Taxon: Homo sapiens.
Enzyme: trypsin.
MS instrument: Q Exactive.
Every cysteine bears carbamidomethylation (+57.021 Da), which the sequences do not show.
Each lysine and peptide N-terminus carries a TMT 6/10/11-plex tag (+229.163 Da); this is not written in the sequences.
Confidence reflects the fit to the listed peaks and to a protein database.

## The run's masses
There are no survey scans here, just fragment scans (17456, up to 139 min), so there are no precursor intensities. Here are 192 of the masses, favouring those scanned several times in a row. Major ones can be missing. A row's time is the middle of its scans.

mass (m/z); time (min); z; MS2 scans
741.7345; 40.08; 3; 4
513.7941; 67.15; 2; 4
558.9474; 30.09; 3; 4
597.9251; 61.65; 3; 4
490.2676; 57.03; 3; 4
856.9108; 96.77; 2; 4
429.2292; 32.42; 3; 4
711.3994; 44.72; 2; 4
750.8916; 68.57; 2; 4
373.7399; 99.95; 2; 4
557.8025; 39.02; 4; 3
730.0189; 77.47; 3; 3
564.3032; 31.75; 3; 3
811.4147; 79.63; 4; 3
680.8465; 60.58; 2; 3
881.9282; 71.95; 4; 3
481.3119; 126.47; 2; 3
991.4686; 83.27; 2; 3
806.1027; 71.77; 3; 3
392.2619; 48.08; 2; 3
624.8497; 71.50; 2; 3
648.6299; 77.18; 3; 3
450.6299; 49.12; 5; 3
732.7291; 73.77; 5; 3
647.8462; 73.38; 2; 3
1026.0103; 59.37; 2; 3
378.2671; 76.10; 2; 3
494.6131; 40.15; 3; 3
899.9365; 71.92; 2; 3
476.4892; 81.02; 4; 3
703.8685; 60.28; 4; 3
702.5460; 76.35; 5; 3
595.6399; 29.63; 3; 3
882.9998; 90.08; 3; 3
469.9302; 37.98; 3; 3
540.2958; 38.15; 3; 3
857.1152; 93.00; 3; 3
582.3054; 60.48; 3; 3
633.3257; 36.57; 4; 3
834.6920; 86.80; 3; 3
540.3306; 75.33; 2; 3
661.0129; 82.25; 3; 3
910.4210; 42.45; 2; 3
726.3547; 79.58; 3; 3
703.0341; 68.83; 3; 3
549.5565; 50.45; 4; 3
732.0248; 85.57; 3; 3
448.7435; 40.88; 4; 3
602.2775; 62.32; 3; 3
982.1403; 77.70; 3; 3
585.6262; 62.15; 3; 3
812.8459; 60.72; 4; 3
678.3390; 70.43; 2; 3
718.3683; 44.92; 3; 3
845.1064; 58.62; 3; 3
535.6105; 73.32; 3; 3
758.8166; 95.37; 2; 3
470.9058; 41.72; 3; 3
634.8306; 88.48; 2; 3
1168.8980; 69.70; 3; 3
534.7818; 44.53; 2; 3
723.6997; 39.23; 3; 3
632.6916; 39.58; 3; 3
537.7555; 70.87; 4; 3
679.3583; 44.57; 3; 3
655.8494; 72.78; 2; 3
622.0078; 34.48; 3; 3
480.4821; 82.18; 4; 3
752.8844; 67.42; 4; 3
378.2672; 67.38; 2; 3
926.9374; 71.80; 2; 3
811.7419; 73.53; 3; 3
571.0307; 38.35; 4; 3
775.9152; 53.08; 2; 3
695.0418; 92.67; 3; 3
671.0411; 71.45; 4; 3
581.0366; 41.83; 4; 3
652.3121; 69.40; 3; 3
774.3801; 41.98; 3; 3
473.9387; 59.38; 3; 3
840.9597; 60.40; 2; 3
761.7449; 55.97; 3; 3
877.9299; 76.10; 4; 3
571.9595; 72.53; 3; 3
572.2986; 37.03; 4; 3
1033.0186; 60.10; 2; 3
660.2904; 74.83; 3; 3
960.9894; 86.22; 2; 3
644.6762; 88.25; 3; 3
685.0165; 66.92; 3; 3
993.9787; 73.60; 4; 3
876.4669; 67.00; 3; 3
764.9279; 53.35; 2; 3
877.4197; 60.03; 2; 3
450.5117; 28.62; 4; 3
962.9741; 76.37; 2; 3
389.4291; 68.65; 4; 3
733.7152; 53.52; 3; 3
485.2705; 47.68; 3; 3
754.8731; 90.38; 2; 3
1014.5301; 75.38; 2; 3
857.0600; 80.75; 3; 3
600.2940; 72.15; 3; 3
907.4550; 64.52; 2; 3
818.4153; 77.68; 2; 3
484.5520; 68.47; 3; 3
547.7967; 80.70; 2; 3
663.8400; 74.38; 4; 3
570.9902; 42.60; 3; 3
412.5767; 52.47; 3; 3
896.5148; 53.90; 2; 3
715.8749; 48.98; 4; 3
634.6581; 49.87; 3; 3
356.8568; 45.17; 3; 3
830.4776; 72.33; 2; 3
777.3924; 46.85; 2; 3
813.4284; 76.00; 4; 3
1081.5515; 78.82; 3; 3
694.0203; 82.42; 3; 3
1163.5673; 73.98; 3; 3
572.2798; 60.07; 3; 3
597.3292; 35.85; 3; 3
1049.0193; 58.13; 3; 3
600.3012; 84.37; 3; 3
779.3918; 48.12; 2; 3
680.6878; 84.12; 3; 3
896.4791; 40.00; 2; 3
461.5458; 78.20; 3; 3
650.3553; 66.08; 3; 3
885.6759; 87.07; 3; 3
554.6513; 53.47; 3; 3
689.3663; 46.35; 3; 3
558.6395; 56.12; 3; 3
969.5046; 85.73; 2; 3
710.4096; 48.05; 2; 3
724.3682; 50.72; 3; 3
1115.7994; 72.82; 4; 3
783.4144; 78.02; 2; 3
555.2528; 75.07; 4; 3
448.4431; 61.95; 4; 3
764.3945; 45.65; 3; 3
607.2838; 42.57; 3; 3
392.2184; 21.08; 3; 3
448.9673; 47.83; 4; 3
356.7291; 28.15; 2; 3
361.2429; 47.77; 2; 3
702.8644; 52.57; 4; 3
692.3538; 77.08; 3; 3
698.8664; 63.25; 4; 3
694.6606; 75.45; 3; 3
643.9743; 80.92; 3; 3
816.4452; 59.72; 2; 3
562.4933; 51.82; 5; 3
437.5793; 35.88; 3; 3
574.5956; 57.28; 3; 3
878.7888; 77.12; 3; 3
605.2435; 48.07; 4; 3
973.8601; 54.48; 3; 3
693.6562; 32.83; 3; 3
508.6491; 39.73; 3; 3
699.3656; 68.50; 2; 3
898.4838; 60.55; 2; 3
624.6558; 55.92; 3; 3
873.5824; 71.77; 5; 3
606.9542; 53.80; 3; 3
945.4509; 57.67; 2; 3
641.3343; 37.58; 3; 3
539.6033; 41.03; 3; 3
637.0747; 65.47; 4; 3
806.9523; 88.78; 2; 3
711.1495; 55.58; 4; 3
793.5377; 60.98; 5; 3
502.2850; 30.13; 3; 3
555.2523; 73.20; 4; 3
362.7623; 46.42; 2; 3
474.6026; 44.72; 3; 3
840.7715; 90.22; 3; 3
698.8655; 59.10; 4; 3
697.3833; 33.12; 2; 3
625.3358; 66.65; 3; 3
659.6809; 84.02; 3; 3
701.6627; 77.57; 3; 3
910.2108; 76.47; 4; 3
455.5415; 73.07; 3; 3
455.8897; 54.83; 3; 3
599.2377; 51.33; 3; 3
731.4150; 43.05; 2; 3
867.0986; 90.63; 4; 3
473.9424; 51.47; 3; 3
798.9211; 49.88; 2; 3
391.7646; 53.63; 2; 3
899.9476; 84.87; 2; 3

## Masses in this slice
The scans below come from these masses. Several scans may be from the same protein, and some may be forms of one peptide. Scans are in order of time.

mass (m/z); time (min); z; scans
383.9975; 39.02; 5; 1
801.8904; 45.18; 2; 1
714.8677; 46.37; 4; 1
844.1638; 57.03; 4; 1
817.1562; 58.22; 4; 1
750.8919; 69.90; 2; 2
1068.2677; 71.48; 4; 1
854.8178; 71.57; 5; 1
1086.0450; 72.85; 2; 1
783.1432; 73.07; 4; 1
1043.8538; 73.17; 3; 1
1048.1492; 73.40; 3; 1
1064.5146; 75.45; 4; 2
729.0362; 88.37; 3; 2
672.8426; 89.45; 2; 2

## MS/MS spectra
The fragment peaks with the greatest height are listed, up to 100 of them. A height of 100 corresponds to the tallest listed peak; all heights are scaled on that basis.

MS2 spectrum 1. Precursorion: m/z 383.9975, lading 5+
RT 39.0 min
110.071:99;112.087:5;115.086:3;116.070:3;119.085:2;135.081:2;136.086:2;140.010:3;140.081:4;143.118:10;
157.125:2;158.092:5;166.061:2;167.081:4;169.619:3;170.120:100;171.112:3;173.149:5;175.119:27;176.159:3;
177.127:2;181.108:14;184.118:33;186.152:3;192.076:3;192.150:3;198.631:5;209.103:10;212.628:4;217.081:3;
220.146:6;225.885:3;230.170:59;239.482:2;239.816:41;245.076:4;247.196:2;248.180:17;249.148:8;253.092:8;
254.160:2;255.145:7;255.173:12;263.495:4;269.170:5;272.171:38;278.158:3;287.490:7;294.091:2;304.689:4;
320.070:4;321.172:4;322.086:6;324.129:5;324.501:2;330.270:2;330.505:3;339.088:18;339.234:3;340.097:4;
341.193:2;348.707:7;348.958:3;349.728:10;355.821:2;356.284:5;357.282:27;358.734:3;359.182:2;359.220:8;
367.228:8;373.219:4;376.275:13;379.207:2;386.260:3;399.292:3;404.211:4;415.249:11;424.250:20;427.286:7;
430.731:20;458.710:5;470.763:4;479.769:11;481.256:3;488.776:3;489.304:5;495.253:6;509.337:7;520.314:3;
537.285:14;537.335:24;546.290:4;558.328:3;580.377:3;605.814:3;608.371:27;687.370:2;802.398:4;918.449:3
Ion assignments:
- y(1), 175.12
- y(2), 272.17
- b(1), 367.23
- b(1)^2, 184.12
- b(2), 424.25
- b(2)^2, 212.63
- b(3), 537.34
- b(3)^2, 269.17
- b(4), 608.37
- b(4)^2, 304.69
- b(5)^2, 373.22
- b(5)^3, 249.15
- b(6)^2, 430.73
- b(6)^3, 287.49
- b(7)^2, 495.25
- b(7)^3, 330.51
- y(1)-17, 158.09
- y(2)-18, 254.16
- y(2)-17, 255.15
- y(3)-98, 341.19
- y(4)-98^2, 349.73
- y(5)-98^2, 415.25
- y(6)-98^2, 479.77
- y(7)-98^2, 537.29
- y(8)-98^2, 605.81
- a(1), 339.23
- a(3), 509.34
- a(4), 580.38
- int. GL-28, 143.12
- int. GL, 171.11
- int. AH-28, 181.11
- int. AH, 209.10
- int. DE-28, 217.08
- int. DE, 245.08
- int. HD, 253.09
- int. AHD, 324.13
- int. GLAH, 379.21
- int. MK, 489.30
- imm. H, 110.07
- imm. R-17, 112.09
- whole tag, 230.17
Top candidate: HGLAHDEMKS[Phospho]PR
Assignment confidence: 99%
Protein: Thyroid hormone receptor-associated protein 3 (THRAP3, Q9Y2W1)

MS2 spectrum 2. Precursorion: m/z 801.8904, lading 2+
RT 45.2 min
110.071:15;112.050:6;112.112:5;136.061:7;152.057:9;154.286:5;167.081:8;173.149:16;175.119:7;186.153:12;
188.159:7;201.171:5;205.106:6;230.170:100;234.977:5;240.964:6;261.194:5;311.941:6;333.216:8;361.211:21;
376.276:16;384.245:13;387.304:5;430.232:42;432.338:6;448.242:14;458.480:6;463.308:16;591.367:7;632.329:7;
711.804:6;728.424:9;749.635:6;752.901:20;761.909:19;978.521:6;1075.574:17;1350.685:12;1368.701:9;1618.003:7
Ion assignments:
- y(1), 376.28
- y(2), 463.31
- y(3), 591.37
- y(4), 728.42
- y(6), 978.52
- y(7), 1075.57
- b(1), 361.21
- b(2)-98, 430.23
- a(1), 333.22
- precursor-98^2, 752.90
- imm. H, 110.07
- whole tag, 230.17
Top candidate: MS[Phospho]PSYHQSK
Assignment confidence: 95%
Protein: Vacuolar protein sorting-associated protein 8 homolog (VPS8, Q8N3P4)

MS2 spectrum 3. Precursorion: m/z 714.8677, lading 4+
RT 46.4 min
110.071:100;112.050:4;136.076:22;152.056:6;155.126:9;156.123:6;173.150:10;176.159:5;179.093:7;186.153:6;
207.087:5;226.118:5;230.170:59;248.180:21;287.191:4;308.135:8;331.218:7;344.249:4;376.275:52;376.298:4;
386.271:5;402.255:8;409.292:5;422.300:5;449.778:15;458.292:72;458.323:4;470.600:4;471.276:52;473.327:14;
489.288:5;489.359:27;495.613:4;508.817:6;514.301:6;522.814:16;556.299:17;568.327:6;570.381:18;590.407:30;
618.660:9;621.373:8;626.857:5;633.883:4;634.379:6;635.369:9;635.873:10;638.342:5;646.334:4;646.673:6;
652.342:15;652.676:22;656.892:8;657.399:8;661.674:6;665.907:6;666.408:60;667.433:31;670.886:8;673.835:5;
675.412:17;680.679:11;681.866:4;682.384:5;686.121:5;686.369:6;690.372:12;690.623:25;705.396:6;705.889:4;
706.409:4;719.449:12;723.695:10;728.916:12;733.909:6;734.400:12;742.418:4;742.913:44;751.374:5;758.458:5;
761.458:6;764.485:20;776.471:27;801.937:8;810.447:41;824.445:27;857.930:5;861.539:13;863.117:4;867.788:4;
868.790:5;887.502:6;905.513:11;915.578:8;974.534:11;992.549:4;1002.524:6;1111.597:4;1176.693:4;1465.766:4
Ion assignments:
- y(1), 376.28
- y(2), 489.36
- y(3), 590.41
- y(4), 719.45
- y(5), 776.47
- y(6), 905.51
- b(1), 386.27
- b(4), 915.58
- b(4)^2, 458.29
- b(5)^2, 522.81
- b(7)^2, 635.37
- b(8)^2, 670.89
- b(10)^2, 742.91
- b(10)^3, 495.61
- b(11)^2, 824.45
- y(3)-17^2, 287.19
- y(5)-18, 758.46
- y(6)-18, 887.50
- y(7)-98, 974.53
- y(8)-98, 1111.60
- y(8)-98^2, 556.30
- y(14)-98^2, 857.93
- b(4)-17^2, 449.78
- b(5)-17^2, 514.30
- b(7)-17^2, 626.86
- b(9)-18^2, 705.40
- b(9)-17^2, 705.89
- b(10)-18^2, 733.91
- b(10)-17^2, 734.40
- precursor-98^4, 690.37
- int. PQ, 226.12
- imm. H, 110.07
- imm. Y, 136.08
- whole tag, 230.17
- b(7)^2 13C, 635.87
- precursor-98^4 13C, 690.62
Top candidate: RKGDEPQASGYHS[Phospho]EGETLK
Assignment confidence: 95%
Protein: Ubiquitin carboxyl-terminal hydrolase 54 (USP54, Q70EL1)

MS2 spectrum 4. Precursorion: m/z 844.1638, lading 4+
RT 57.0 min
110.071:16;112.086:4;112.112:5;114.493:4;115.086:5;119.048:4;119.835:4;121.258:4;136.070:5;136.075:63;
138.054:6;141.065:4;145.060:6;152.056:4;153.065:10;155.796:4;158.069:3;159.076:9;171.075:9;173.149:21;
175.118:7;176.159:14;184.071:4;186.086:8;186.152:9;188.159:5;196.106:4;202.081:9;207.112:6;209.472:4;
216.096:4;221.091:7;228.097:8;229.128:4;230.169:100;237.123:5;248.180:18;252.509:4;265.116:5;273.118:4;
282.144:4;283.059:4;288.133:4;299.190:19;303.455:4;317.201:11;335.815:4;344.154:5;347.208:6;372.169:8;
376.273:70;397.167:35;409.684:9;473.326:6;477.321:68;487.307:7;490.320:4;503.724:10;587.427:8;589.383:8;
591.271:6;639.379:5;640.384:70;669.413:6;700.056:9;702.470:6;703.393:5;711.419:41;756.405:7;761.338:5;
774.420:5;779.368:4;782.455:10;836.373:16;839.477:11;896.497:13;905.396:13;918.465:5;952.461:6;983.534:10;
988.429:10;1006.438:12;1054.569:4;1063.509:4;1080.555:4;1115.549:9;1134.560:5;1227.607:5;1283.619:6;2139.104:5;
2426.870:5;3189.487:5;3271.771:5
Ion assignments:
- y(1), 376.27
- y(2), 477.32
- y(3), 640.38
- y(4), 711.42
- y(5), 782.46
- y(6), 839.48
- y(7), 896.50
- y(8), 983.53
- y(9), 1054.57
- b(1), 397.17
- b(3), 591.27
- b(6), 836.37
- b(14)^2, 952.46
- y(4)-18^2, 347.21
- b(5)-18, 761.34
- b(7)-18, 905.40
- b(8)-18, 1006.44
- int. TG-18, 141.07
- int. GS, 145.06
- int. TG, 159.08
- int. SGG-18, 184.07
- int. GGA, 186.09
- int. SGG, 202.08
- int. SQ, 216.10
- int. YG, 221.09
- int. TY-28, 237.12
- int. TY, 265.12
- int. ASGG, 273.12
- int. PPS, 282.14
- int. KE, 487.31
- imm. Y, 136.08
- whole tag, 230.17
Top candidate: S[Phospho]PPSTGSTYGSSQKEESAASGGAAYTK
Assignment confidence: 95%
Protein: Thyroid hormone receptor-associated protein 3 (THRAP3, Q9Y2W1)

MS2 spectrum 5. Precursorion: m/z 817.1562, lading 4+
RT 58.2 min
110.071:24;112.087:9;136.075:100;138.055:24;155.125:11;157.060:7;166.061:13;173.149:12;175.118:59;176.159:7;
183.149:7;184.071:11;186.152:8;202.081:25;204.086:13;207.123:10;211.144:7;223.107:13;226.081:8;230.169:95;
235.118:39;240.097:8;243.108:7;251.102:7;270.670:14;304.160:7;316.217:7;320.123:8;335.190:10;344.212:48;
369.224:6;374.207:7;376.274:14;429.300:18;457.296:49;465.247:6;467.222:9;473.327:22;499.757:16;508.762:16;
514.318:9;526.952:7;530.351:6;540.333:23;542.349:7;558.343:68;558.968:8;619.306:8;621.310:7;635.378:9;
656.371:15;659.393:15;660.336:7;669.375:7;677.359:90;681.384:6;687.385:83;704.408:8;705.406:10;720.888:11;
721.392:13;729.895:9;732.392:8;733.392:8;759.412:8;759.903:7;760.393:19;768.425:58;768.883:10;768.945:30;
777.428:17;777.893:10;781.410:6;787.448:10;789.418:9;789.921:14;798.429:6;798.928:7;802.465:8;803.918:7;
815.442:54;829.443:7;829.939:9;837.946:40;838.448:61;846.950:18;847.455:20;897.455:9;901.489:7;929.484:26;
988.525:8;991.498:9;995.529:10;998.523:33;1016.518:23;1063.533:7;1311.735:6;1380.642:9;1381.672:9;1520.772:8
Ion assignments:
- y(1), 175.12
- y(2), 304.16
- y(3), 467.22
- y(5), 677.36
- b(1), 344.21
- b(2), 457.30
- b(3), 558.34
- b(4), 687.39
- b(5), 815.44
- b(6), 929.48
- b(7), 1016.52
- b(10), 1380.64
- y(5)-17, 660.34
- y(6)-98, 760.39
- y(7)-98, 897.46
- y(9)-98, 1311.74
- y(9)-98^2, 656.37
- y(10)-98^2, 720.89
- y(11)-98^2, 789.42
- y(12)-98^2, 837.95
- y(14)-18^2, 991.50
- b(3)-18, 540.33
- b(4)-18, 669.38
- a(1), 316.22
- a(2), 429.30
- a(3), 530.35
- a(4), 659.39
- a(5), 787.45
- a(6), 901.49
- a(7), 988.53
- int. IP-28, 183.15
- int. NS-18, 184.07
- int. NS, 202.08
- int. PH-28, 207.12
- int. IP, 211.14
- int. SY-28, 223.11
- int. PH, 235.12
- int. QN, 243.11
- int. SY, 251.10
- int. PLY, 374.21
- int. HEGK, 681.38
- imm. H, 110.07
- imm. R-17, 112.09
- imm. Y, 136.08
- whole tag, 230.17
- y(10)-98^2 13C, 721.39
- y(11)-98^2 13C, 789.92
- y(12)-98^2 13C, 838.45
Top candidate: NLTEQNSYSNIPHEGKHT[Phospho]PLYER
Assignment confidence: 99%
Protein: Constitutive coactivator of PPAR-gamma-like protein 1 (FAM120A, Q9NZB2) (or a close relative)

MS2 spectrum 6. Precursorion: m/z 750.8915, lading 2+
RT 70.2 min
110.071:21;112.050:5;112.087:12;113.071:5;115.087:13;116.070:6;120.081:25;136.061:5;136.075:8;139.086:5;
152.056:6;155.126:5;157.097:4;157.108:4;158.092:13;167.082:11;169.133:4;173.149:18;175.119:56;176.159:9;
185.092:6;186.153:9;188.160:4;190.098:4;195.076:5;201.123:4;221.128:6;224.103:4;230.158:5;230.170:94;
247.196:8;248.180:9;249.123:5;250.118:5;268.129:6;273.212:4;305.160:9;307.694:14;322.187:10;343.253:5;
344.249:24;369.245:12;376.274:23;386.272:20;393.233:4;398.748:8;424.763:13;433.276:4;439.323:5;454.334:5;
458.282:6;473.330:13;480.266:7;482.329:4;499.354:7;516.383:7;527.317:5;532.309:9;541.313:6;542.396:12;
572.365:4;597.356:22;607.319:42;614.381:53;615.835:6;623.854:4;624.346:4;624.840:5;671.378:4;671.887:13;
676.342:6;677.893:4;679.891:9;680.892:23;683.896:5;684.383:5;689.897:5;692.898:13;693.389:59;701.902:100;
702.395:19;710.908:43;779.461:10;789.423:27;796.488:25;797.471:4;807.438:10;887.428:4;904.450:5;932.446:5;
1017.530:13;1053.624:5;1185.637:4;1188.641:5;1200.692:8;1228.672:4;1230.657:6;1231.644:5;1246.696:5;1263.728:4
Ion assignments:
- y(1), 175.12
- y(2), 322.19
- y(5), 607.32
- b(1), 386.27
- b(2), 499.35
- b(3), 614.38
- y(1)-18, 157.11
- y(1)-17, 158.09
- y(2)-17, 305.16
- y(6)-98, 676.34
- y(7)-98, 789.42
- y(8)-98, 904.45
- y(9)-98, 1017.53
- b(2)-17, 482.33
- b(3)-17, 597.36
- b(5)-98, 796.49
- b(5)-98^2, 398.75
- b(8)-98^2, 541.31
- precursor-98^2, 701.90
- imm. R-17, 112.09
- imm. F, 120.08
- whole tag, 230.17
Top candidate: RIDIS[Phospho]PSTFR
Assignment confidence: 99%
Protein: Thyroid hormone receptor-associated protein 3 (THRAP3, Q9Y2W1)

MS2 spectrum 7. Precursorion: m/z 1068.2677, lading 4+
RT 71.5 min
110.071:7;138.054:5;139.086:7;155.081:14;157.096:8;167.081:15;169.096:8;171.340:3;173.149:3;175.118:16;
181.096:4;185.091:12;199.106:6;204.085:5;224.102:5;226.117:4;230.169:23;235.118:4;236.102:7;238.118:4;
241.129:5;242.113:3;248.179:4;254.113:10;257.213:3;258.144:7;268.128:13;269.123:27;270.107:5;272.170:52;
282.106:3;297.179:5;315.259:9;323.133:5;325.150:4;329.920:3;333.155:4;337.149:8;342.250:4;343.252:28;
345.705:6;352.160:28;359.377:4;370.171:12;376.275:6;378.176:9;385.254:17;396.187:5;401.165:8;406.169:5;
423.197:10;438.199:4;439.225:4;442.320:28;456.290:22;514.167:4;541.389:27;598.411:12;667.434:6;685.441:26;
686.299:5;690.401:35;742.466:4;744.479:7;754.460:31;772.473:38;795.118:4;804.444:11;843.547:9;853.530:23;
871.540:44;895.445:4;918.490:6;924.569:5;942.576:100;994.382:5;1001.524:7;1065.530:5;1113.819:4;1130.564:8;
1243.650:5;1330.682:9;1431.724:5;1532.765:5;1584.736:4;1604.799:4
Ion assignments:
- y(1), 175.12
- y(2), 272.17
- y(3), 385.25
- y(4), 456.29
- y(5)^2, 297.18
- y(6), 690.40
- y(6)^2, 345.71
- y(7), 804.44
- y(8), 918.49
- y(9), 1065.53
- b(1), 343.25
- b(2), 442.32
- b(3), 541.39
- b(4), 598.41
- b(5), 685.44
- b(6), 772.47
- b(7), 871.54
- b(8), 942.58
- y(9)-64, 1001.52
- y(10)-64, 1130.56
- y(11)-64, 1243.65
- y(12)-64, 1330.68
- y(13)-64, 1431.72
- y(14)-64, 1532.77
- b(5)-18, 667.43
- b(6)-18, 754.46
- b(7)-18, 853.53
- b(8)-18, 924.57
- a(1), 315.26
- a(6), 744.48
- a(7), 843.55
- int. PG, 155.08
- int. VG, 157.10
- int. PS-18, 167.08
- int. AP, 169.10
- int. PT-18, 181.10
- int. PS, 185.09
- int. PT, 199.11
- int. APG, 226.12
- int. PH, 235.12
- int. SVA, 258.14
- int. PGN, 269.12
- int. PGNT, 370.17
- int. PTSD, 401.17
- imm. H, 110.07
- whole tag, 230.17
Top candidate: IVVGSSVAPGNTAPSPSSPTS[Phospho]PTSDATTSLEM[Oxidation]NNPHAIPR
Assignment confidence: 20%
Not ruled out: IVVGSSVAPGNTAPSPSS[Phospho]PTSPTSDATTSLEM[Oxidation]NNPHAIPR (confidence 15%); IVVGSSVAPGNTAPS[Phospho]PSSPTSPTSDATTSLEM[Oxidation]NNPHAIPR (confidence 15%); IVVGSSVAPGNTAPSPSSPTSPTS[Phospho]DATTSLEM[Oxidation]NNPHAIPR (confidence 5%)
Protein: Protein numb homolog (NUMB, P49757), if the peptide is right

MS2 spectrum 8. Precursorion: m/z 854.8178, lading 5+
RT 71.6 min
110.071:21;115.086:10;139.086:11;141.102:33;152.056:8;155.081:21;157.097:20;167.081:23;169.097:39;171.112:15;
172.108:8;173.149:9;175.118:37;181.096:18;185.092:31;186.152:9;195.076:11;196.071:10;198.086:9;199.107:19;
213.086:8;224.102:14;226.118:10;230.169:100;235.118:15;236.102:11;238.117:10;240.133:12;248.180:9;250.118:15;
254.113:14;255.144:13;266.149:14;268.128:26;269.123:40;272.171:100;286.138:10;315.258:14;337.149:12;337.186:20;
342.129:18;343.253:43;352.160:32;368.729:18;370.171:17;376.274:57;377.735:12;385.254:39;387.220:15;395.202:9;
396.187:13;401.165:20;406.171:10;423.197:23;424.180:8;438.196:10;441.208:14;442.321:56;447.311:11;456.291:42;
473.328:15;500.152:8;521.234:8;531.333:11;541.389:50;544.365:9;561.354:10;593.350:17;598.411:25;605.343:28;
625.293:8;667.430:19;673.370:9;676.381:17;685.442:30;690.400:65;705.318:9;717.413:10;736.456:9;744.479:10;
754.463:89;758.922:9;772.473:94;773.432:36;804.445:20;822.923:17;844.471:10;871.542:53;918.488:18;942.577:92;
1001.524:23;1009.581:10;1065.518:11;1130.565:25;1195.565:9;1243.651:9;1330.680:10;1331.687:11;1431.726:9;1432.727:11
Ion assignments:
- y(1), 175.12
- y(2), 272.17
- y(3), 385.25
- y(4), 456.29
- y(5), 593.35
- y(6), 690.40
- y(7), 804.45
- y(8), 918.49
- y(9), 1065.52
- b(1), 343.25
- b(2), 442.32
- b(3), 541.39
- b(4), 598.41
- b(5), 685.44
- b(6), 772.47
- b(7), 871.54
- b(8), 942.58
- y(2)-17, 255.14
- y(6)-17, 673.37
- y(9)-64, 1001.52
- y(10)-64, 1130.57
- y(11)-64, 1243.65
- y(12)-64, 1330.68
- y(13)-64, 1431.73
- b(5)-18, 667.43
- b(6)-18, 754.46
- a(1), 315.26
- a(6), 744.48
- int. AP-28, 141.10
- int. PG, 155.08
- int. VG, 157.10
- int. PS-18, 167.08
- int. AP, 169.10
- int. VA, 171.11
- int. PT-18, 181.10
- int. PS, 185.09
- int. PT, 199.11
- int. APG, 226.12
- int. PH, 235.12
- int. SPT-18, 268.13
- int. PGN, 269.12
- int. SPT, 286.14
- int. PGNT, 370.17
- int. PTSD, 401.17
- int. PGNTA, 441.21
- imm. H, 110.07
- whole tag, 230.17
- y(12)-64 13C, 1331.69
- y(13)-64 13C, 1432.73
Top candidate: IVVGSSVAPGNTAPS[Phospho]PSSPTSPTSDATTSLEM[Oxidation]NNPHAIPR
Assignment confidence: 20%
Not ruled out: IVVGSSVAPGNTAPSPSSPTS[Phospho]PTSDATTSLEM[Oxidation]NNPHAIPR (confidence 15%); IVVGSSVAPGNTAPSPSS[Phospho]PTSPTSDATTSLEM[Oxidation]NNPHAIPR (confidence 15%); IVVGSSVAPGNT[Phospho]APSPSSPTSPTSDATTSLEM[Oxidation]NNPHAIPR (confidence 5%)
Protein: Protein numb homolog (NUMB, P49757), if the peptide is right

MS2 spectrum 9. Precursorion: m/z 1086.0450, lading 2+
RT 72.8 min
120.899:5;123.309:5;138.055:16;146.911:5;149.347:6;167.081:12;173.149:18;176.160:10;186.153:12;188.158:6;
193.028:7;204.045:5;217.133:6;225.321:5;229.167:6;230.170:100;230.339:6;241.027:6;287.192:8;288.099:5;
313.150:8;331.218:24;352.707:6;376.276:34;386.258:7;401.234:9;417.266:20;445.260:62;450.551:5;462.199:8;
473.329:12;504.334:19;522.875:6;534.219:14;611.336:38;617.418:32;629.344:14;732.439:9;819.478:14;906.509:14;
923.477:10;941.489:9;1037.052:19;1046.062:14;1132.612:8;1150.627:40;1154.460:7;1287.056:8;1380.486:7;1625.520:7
Ion assignments:
- y(1), 376.28
- y(2), 504.33
- y(3), 617.42
- y(4), 732.44
- y(5), 819.48
- y(6), 906.51
- y(8), 1150.63
- b(1), 331.22
- b(2), 445.26
- b(4), 629.34
- y(8)-18, 1132.61
- b(4)-18, 611.34
- b(7)-98, 923.48
- a(2), 417.27
- precursor-98^2, 1037.05
- int. PFSSD, 534.22
- whole tag, 230.17
Top candidate: TNPSPT[Phospho]NPFSSDLQK
Assignment confidence: 80%
Not ruled out: TNPS[Phospho]PTNPFSSDLQK (confidence 15%)
Protein: Protein numb homolog (NUMB, P49757)

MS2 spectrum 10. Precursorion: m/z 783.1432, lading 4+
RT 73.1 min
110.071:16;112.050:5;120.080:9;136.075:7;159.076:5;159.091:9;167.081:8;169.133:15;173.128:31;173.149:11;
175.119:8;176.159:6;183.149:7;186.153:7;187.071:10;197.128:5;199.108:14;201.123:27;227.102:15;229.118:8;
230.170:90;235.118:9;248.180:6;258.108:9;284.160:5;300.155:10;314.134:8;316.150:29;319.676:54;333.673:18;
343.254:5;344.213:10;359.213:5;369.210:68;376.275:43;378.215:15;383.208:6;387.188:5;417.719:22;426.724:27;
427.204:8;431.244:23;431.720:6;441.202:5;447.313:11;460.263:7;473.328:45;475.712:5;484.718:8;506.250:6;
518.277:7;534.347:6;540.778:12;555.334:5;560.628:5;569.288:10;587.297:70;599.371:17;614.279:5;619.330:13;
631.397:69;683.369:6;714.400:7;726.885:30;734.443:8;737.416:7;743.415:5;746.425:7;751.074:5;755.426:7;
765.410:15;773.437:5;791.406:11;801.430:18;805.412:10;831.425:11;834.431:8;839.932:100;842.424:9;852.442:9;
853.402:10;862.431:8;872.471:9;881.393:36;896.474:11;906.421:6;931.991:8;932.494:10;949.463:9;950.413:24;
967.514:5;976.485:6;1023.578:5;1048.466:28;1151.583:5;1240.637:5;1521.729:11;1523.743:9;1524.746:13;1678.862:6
Ion assignments:
- y(1), 376.28
- y(2), 447.31
- y(3), 534.35
- y(4), 631.40
- y(5), 746.43
- y(10)^2, 683.37
- y(11)^2, 726.89
- y(12)^2, 791.41
- y(13), 1678.86
- y(13)^2, 839.93
- y(14)^2, 896.47
- y(15)^2, 931.99
- y(16)^2, 967.51
- b(1), 344.21
- b(2), 431.24
- b(3), 518.28
- b(6), 881.39
- y(13)-17^2, 831.43
- b(4)-98, 587.30
- b(7)-18, 950.41
- b(11)-98, 1240.64
- a(6), 853.40
- int. DAA, 258.11
- int. PVS, 284.16
- int. LDA, 300.16
- int. PES, 314.13
- int. SLD, 316.15
- int. SLDA, 387.19
- int. PESSNV, 614.28
- imm. Y, 136.08
- whole tag, 230.17
- y(15)^2 13C, 932.49
Top candidate: NSSS[Phospho]PVSLDAALPESSNVYRDPSAK
Assignment confidence: 95%
Protein: Ubiquitin carboxyl-terminal hydrolase 54 (USP54, Q70EL1)

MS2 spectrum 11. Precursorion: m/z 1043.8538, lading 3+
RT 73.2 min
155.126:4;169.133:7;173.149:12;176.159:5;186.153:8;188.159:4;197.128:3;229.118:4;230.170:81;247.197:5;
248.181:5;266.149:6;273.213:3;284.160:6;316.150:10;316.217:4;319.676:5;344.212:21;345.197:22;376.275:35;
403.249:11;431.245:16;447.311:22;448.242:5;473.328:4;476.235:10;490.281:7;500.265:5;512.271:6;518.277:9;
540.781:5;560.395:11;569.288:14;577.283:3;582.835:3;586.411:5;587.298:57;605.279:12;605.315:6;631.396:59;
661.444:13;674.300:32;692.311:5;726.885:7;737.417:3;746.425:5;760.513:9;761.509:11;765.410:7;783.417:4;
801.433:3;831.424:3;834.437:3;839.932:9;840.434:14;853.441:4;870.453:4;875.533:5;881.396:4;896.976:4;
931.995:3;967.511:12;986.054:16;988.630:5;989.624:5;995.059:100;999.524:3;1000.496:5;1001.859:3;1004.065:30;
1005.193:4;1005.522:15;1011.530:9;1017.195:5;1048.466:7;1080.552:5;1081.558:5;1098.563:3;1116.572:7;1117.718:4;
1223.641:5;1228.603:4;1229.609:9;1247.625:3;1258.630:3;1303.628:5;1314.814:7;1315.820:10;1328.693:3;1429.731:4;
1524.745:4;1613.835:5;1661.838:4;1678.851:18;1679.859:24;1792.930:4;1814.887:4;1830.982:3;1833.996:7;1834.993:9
Same neutral mass as scan 10, at another charge and at about the same time. Recurring here: scan 10's y(2), y(4), y(5), y(11)^2, y(13), y(13)^2, y(15)^2 and y(16)^2.
Ion assignments:
- y(1), 376.28
- y(2), 447.31
- y(4), 631.40
- y(5), 746.43
- y(8)^2, 582.84
- y(11)^2, 726.89
- y(13), 1678.85
- y(13)^2, 839.93
- y(15)^2, 932.00
- y(16)^2, 967.51
- y(18)^2, 1081.56
- b(1), 344.21
- b(2), 431.25
- b(3), 518.28
- b(6), 881.40
- y(13)-17, 1661.84
- y(13)-17^2, 831.42
- y(19)-17^2, 1116.57
- b(3)-18, 500.27
- b(4)-98, 587.30
- b(6)-98, 783.42
- b(7)-98, 870.45
- b(9)-98, 1098.56
- a(1), 316.22
- a(2), 403.25
- a(3), 490.28
- int. PVS-18, 266.15
- int. PVS, 284.16
- int. SLD, 316.15
- int. PVSLD, 512.27
- whole tag, 230.17
- y(13)^2 13C, 840.43
- y(13) 13C, 1679.86
Top candidate: NSSS[Phospho]PVSLDAALPESSNVYRDPSAK
Assignment confidence: 90%
Not ruled out: NSSSPVS[Phospho]LDAALPESSNVYRDPSAK (confidence 10%)
Protein: Ubiquitin carboxyl-terminal hydrolase 54 (USP54, Q70EL1)

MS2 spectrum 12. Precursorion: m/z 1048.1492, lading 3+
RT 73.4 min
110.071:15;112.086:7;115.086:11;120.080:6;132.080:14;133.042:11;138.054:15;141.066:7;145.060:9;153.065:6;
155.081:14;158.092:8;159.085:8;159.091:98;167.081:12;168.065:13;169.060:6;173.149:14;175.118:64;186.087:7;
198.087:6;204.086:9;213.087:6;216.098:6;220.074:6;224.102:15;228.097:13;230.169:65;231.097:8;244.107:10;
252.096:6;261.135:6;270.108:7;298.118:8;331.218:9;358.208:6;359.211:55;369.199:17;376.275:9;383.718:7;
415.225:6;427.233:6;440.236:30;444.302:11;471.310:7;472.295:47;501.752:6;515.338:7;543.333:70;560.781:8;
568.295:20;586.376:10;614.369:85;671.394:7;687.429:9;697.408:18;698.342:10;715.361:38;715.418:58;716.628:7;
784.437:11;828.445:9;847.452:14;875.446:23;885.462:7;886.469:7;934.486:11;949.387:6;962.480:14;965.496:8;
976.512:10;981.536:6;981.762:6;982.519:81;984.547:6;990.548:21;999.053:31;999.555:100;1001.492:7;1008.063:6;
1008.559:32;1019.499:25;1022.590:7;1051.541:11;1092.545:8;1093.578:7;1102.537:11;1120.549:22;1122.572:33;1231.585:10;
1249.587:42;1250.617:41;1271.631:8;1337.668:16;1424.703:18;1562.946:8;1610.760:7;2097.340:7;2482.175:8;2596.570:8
Ion assignments:
- y(1), 175.12
- y(3), 369.20
- y(4), 440.24
- y(5), 568.30
- y(6), 715.36
- y(7), 828.45
- y(8), 885.46
- y(9), 982.52
- b(1), 359.21
- b(2), 472.30
- b(3), 543.33
- b(4), 614.37
- b(5), 715.42
- b(6), 875.45
- b(7), 962.48
- b(8), 1019.50
- b(9), 1120.55
- b(10), 1249.59
- y(1)-17, 158.09
- y(9)-17, 965.50
- y(10)-98, 1051.54
- y(11)-98, 1122.57
- y(14)-98, 1337.67
- y(15)-98, 1424.70
- b(5)-18, 697.41
- b(8)-18, 1001.49
- b(9)-18, 1102.54
- b(10)-18, 1231.59
- a(1), 331.22
- a(2), 444.30
- a(3), 515.34
- a(4), 586.38
- a(6), 847.45
- a(7), 934.49
- a(9), 1092.55
- int. SG, 145.06
- int. PG, 155.08
- int. GQ, 186.09
- int. QS-18, 198.09
- int. TE-18, 213.09
- int. QS, 216.10
- int. TE, 231.10
- int. WG, 244.11
- imm. H, 110.07
- imm. R-17, 112.09
- imm. F, 120.08
- imm. C(cam), 133.04
- imm. W, 159.09
- whole tag, 230.17
- y(8) 13C, 886.47
Top candidate: EIAATCSGTEWGQSSGAAS[Phospho]PGLFQAGHR
Assignment confidence: 99%
Protein: Protein numb homolog (NUMB, P49757)

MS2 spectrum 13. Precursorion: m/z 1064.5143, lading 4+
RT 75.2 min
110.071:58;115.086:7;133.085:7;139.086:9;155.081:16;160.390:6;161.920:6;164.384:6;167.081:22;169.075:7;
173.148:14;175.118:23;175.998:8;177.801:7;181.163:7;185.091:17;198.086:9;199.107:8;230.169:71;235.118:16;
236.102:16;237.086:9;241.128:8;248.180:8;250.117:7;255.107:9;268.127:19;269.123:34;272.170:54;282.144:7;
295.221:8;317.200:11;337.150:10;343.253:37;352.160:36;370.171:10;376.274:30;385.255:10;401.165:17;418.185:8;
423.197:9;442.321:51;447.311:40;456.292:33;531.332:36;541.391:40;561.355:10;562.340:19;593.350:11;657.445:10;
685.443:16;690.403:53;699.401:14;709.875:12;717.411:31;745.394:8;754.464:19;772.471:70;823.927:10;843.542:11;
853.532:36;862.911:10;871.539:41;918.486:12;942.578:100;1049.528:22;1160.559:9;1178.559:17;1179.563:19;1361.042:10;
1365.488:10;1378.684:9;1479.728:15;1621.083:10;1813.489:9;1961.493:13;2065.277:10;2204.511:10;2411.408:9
Ion assignments:
- y(1), 175.12
- y(2), 272.17
- y(3), 385.26
- y(4), 456.29
- y(5), 593.35
- y(6), 690.40
- y(8), 918.49
- y(9), 1049.53
- y(10), 1178.56
- y(12), 1378.68
- y(13), 1479.73
- b(1), 343.25
- b(2), 442.32
- b(3), 541.39
- b(5), 685.44
- b(6), 772.47
- b(7), 871.54
- b(8), 942.58
- y(10)-18, 1160.56
- b(6)-18, 754.46
- b(7)-18, 853.53
- a(5), 657.45
- a(7), 843.54
- int. PG, 155.08
- int. PS-18, 167.08
- int. PS, 185.09
- int. PT, 199.11
- int. PH, 235.12
- int. PGN, 269.12
- int. PGNT, 370.17
- int. PTSD, 401.17
- imm. H, 110.07
- whole tag, 230.17
- y(10) 13C, 1179.56
Top candidate: IVVGSSVAPGNTAPS[Phospho]PSSPTSPTSDATTSLEMNNPHAIPR with an M+1 precursor
Assignment confidence: 20%
Not ruled out: IVVGSSVAPGNTAPSPSS[Phospho]PTSPTSDATTSLEMNNPHAIPR with an M+1 precursor (confidence 15%); IVVGSSVAPGNTAPSPSSPTS[Phospho]PTSDATTSLEMNNPHAIPR with an M+1 precursor (confidence 15%); IVVGSSVAPGN[Deamidated]T[Phospho]APSPSSPTSPTSDATTSLEMNNPHAIPR (confidence 10%)
Protein: Protein numb homolog (NUMB, P49757), if the peptide is right

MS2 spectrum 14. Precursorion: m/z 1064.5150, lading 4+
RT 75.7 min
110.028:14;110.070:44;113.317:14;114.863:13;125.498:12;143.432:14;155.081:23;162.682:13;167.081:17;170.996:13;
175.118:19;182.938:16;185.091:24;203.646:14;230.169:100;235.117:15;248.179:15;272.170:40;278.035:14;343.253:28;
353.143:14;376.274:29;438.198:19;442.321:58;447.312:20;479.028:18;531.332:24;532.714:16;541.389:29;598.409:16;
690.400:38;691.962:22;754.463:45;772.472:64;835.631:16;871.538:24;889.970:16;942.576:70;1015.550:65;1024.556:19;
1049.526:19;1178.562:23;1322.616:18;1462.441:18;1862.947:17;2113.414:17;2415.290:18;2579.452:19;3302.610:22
Ion assignments:
- y(1), 175.12
- y(2), 272.17
- y(6), 690.40
- y(9), 1049.53
- y(10), 1178.56
- b(1), 343.25
- b(2), 442.32
- b(3), 541.39
- b(4), 598.41
- b(6), 772.47
- b(7), 871.54
- b(8), 942.58
- b(6)-18, 754.46
- int. PG, 155.08
- int. PS-18, 167.08
- int. PS, 185.09
- int. PH, 235.12
- imm. H, 110.07
- whole tag, 230.17
Top candidate: IVVGSSVAPGNTAPS[Phospho]PSSPTSPTSDATTSLEMNNPHAIPR with an M+1 precursor
Assignment confidence: 20%
Not ruled out: IVVGSSVAPGNTAPSPSS[Phospho]PTSPTSDATTSLEMNNPHAIPR with an M+1 precursor (confidence 15%); IVVGSSVAPGNTAPSPSSPTS[Phospho]PTSDATTSLEMNNPHAIPR with an M+1 precursor (confidence 15%); IVVGSSVAPGNTAPSPSSPTSPTSDATTS[Phospho]LEMNNPHAIPR with an M+1 precursor (confidence 5%)
Protein: Protein numb homolog (NUMB, P49757), if the peptide is right

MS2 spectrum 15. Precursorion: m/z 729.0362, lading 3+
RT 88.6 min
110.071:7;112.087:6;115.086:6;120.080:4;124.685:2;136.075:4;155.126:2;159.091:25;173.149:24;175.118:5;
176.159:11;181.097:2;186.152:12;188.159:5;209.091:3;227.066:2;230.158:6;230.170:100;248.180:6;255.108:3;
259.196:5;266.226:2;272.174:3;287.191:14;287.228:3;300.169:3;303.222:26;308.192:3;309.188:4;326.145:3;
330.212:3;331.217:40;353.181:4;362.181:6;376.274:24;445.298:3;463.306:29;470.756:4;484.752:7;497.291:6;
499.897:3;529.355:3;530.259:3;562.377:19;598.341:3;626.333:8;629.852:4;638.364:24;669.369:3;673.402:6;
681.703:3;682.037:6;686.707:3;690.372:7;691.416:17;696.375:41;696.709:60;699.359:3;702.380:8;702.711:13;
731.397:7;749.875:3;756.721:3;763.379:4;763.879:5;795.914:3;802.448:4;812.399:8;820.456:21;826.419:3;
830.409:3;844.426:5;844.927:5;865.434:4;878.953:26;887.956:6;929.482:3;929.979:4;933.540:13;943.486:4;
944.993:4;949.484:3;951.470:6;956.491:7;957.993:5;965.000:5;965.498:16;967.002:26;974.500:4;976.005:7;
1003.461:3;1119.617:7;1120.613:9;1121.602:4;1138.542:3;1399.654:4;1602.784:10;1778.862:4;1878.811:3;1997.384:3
Ion assignments:
- y(1), 376.27
- y(2), 463.31
- y(3), 562.38
- y(4), 691.42
- y(5), 820.46
- y(6), 933.54
- y(7), 1119.62
- y(8)^2, 638.36
- y(10)^2, 731.40
- y(11)^2, 795.91
- b(1), 331.22
- y(2)-18, 445.30
- y(4)-18, 673.40
- y(5)-18, 802.45
- y(8)-17^2, 629.85
- y(13)-98^2, 878.95
- b(3)-98, 497.29
- b(4)-98, 626.33
- b(6)-98, 812.40
- b(7)-98^2, 484.75
- b(11)-98^2, 763.38
- a(1), 303.22
- precursor-98^3, 696.38
- imm. R-17, 112.09
- imm. W, 159.09
- whole tag, 230.17
- precursor-98^3 13C, 696.71
- b(11)-98^2 13C, 763.88
- y(7) 13C, 1120.61
Top candidate: TPS[Phospho]EADRWLEEVSK
Assignment confidence: 98%
Protein: Protein numb homolog (NUMB, P49757)

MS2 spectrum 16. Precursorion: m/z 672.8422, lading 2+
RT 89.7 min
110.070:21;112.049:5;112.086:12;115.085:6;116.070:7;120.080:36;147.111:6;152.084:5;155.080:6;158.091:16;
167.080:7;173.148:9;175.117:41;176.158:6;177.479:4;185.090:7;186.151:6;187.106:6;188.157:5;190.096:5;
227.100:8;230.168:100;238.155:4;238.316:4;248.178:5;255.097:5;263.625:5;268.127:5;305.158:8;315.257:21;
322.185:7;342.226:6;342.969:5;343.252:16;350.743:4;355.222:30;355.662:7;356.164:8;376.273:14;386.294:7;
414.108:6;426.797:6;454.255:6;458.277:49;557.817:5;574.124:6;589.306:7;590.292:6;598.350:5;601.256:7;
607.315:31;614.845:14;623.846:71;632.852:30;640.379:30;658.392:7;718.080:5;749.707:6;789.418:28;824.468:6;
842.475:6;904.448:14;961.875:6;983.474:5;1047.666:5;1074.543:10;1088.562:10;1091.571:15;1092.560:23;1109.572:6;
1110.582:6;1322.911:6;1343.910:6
Relative to scan 6, the neutral mass is about 156.10 Da lighter. Shared peaks include that scan's y(1), y(2) and y(5). Shifted by that mass: scan 6's b(2) to 343.25 (b(1) here), b(3) to 458.28 (b(2) here).
Ion assignments:
- y(1), 175.12
- y(2), 322.19
- y(5), 607.32
- b(1), 343.25
- b(2), 458.28
- y(1)-17, 158.09
- y(2)-17, 305.16
- y(5)-18, 589.31
- y(5)-17, 590.29
- y(7)-98, 789.42
- b(4)-98, 640.38
- b(6)-98, 824.47
- a(1), 315.26
- precursor-98^2, 623.85
- int. PS-18, 167.08
- int. PS, 185.09
- imm. R-17, 112.09
- imm. F, 120.08
- whole tag, 230.17
Top candidate: IDIS[Phospho]PSTFR
Assignment confidence: 95%
Protein: Thyroid hormone receptor-associated protein 3 (THRAP3, Q9Y2W1)

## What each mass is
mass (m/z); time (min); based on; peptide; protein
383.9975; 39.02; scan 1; HGLAHDEMKS[Phospho]PR; THRAP3
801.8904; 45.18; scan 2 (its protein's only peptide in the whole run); MS[Phospho]PSYHQSK; VPS8 (rests on one peptide)
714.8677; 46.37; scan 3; RKGDEPQASGYHS[Phospho]EGETLK; USP54
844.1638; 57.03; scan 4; S[Phospho]PPSTGSTYGSSQKEESAASGGAAYTK; THRAP3
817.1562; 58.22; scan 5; NLTEQNSYSNIPHEGKHT[Phospho]PLYER; FAM120A (or a close relative)
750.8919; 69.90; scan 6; RIDIS[Phospho]PSTFR; THRAP3
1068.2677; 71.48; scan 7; IVVGSSVAPGNTAPSPSSPTS[Phospho]PTSDATTSLEM[Oxidation]NNPHAIPR (only a guess); NUMB, if the peptide is right
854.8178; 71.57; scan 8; IVVGSSVAPGNTAPS[Phospho]PSSPTSPTSDATTSLEM[Oxidation]NNPHAIPR (only a guess); NUMB, if the peptide is right
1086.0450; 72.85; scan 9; TNPSPT[Phospho]NPFSSDLQK (site uncertain); NUMB
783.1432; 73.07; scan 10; NSSS[Phospho]PVSLDAALPESSNVYRDPSAK; USP54
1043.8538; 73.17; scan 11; NSSS[Phospho]PVSLDAALPESSNVYRDPSAK (site uncertain); USP54
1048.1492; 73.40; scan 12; EIAATCSGTEWGQSSGAAS[Phospho]PGLFQAGHR; NUMB
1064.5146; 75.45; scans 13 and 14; IVVGSSVAPGNTAPS[Phospho]PSSPTSPTSDATTSLEMNNPHAIPR with an M+1 precursor (only a guess); NUMB, if the peptide is right
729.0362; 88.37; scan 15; TPS[Phospho]EADRWLEEVSK; NUMB
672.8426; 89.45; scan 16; IDIS[Phospho]PSTFR; THRAP3

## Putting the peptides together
- Scans 1, 4, 6 and 16: 4 peptides of Thyroid hormone receptor-associated protein 3 (THRAP3, Q9Y2W1). These scans cover residues 320-346, 678-687 and 689-700 of its 955 residues.
- Scans 3, 10 and 11: 2 peptides of Ubiquitin carboxyl-terminal hydrolase 54 (USP54, Q70EL1). These scans cover residues 469-487 and 668-692 of its 1684 residues.
- Scans 9, 12 and 15: 3 peptides of Protein numb homolog (NUMB, P49757). These scans cover residues 407-434, 436-449 and 631-645 of its 651 residues. Scans 7, 8, 13 and 14 may belong here too.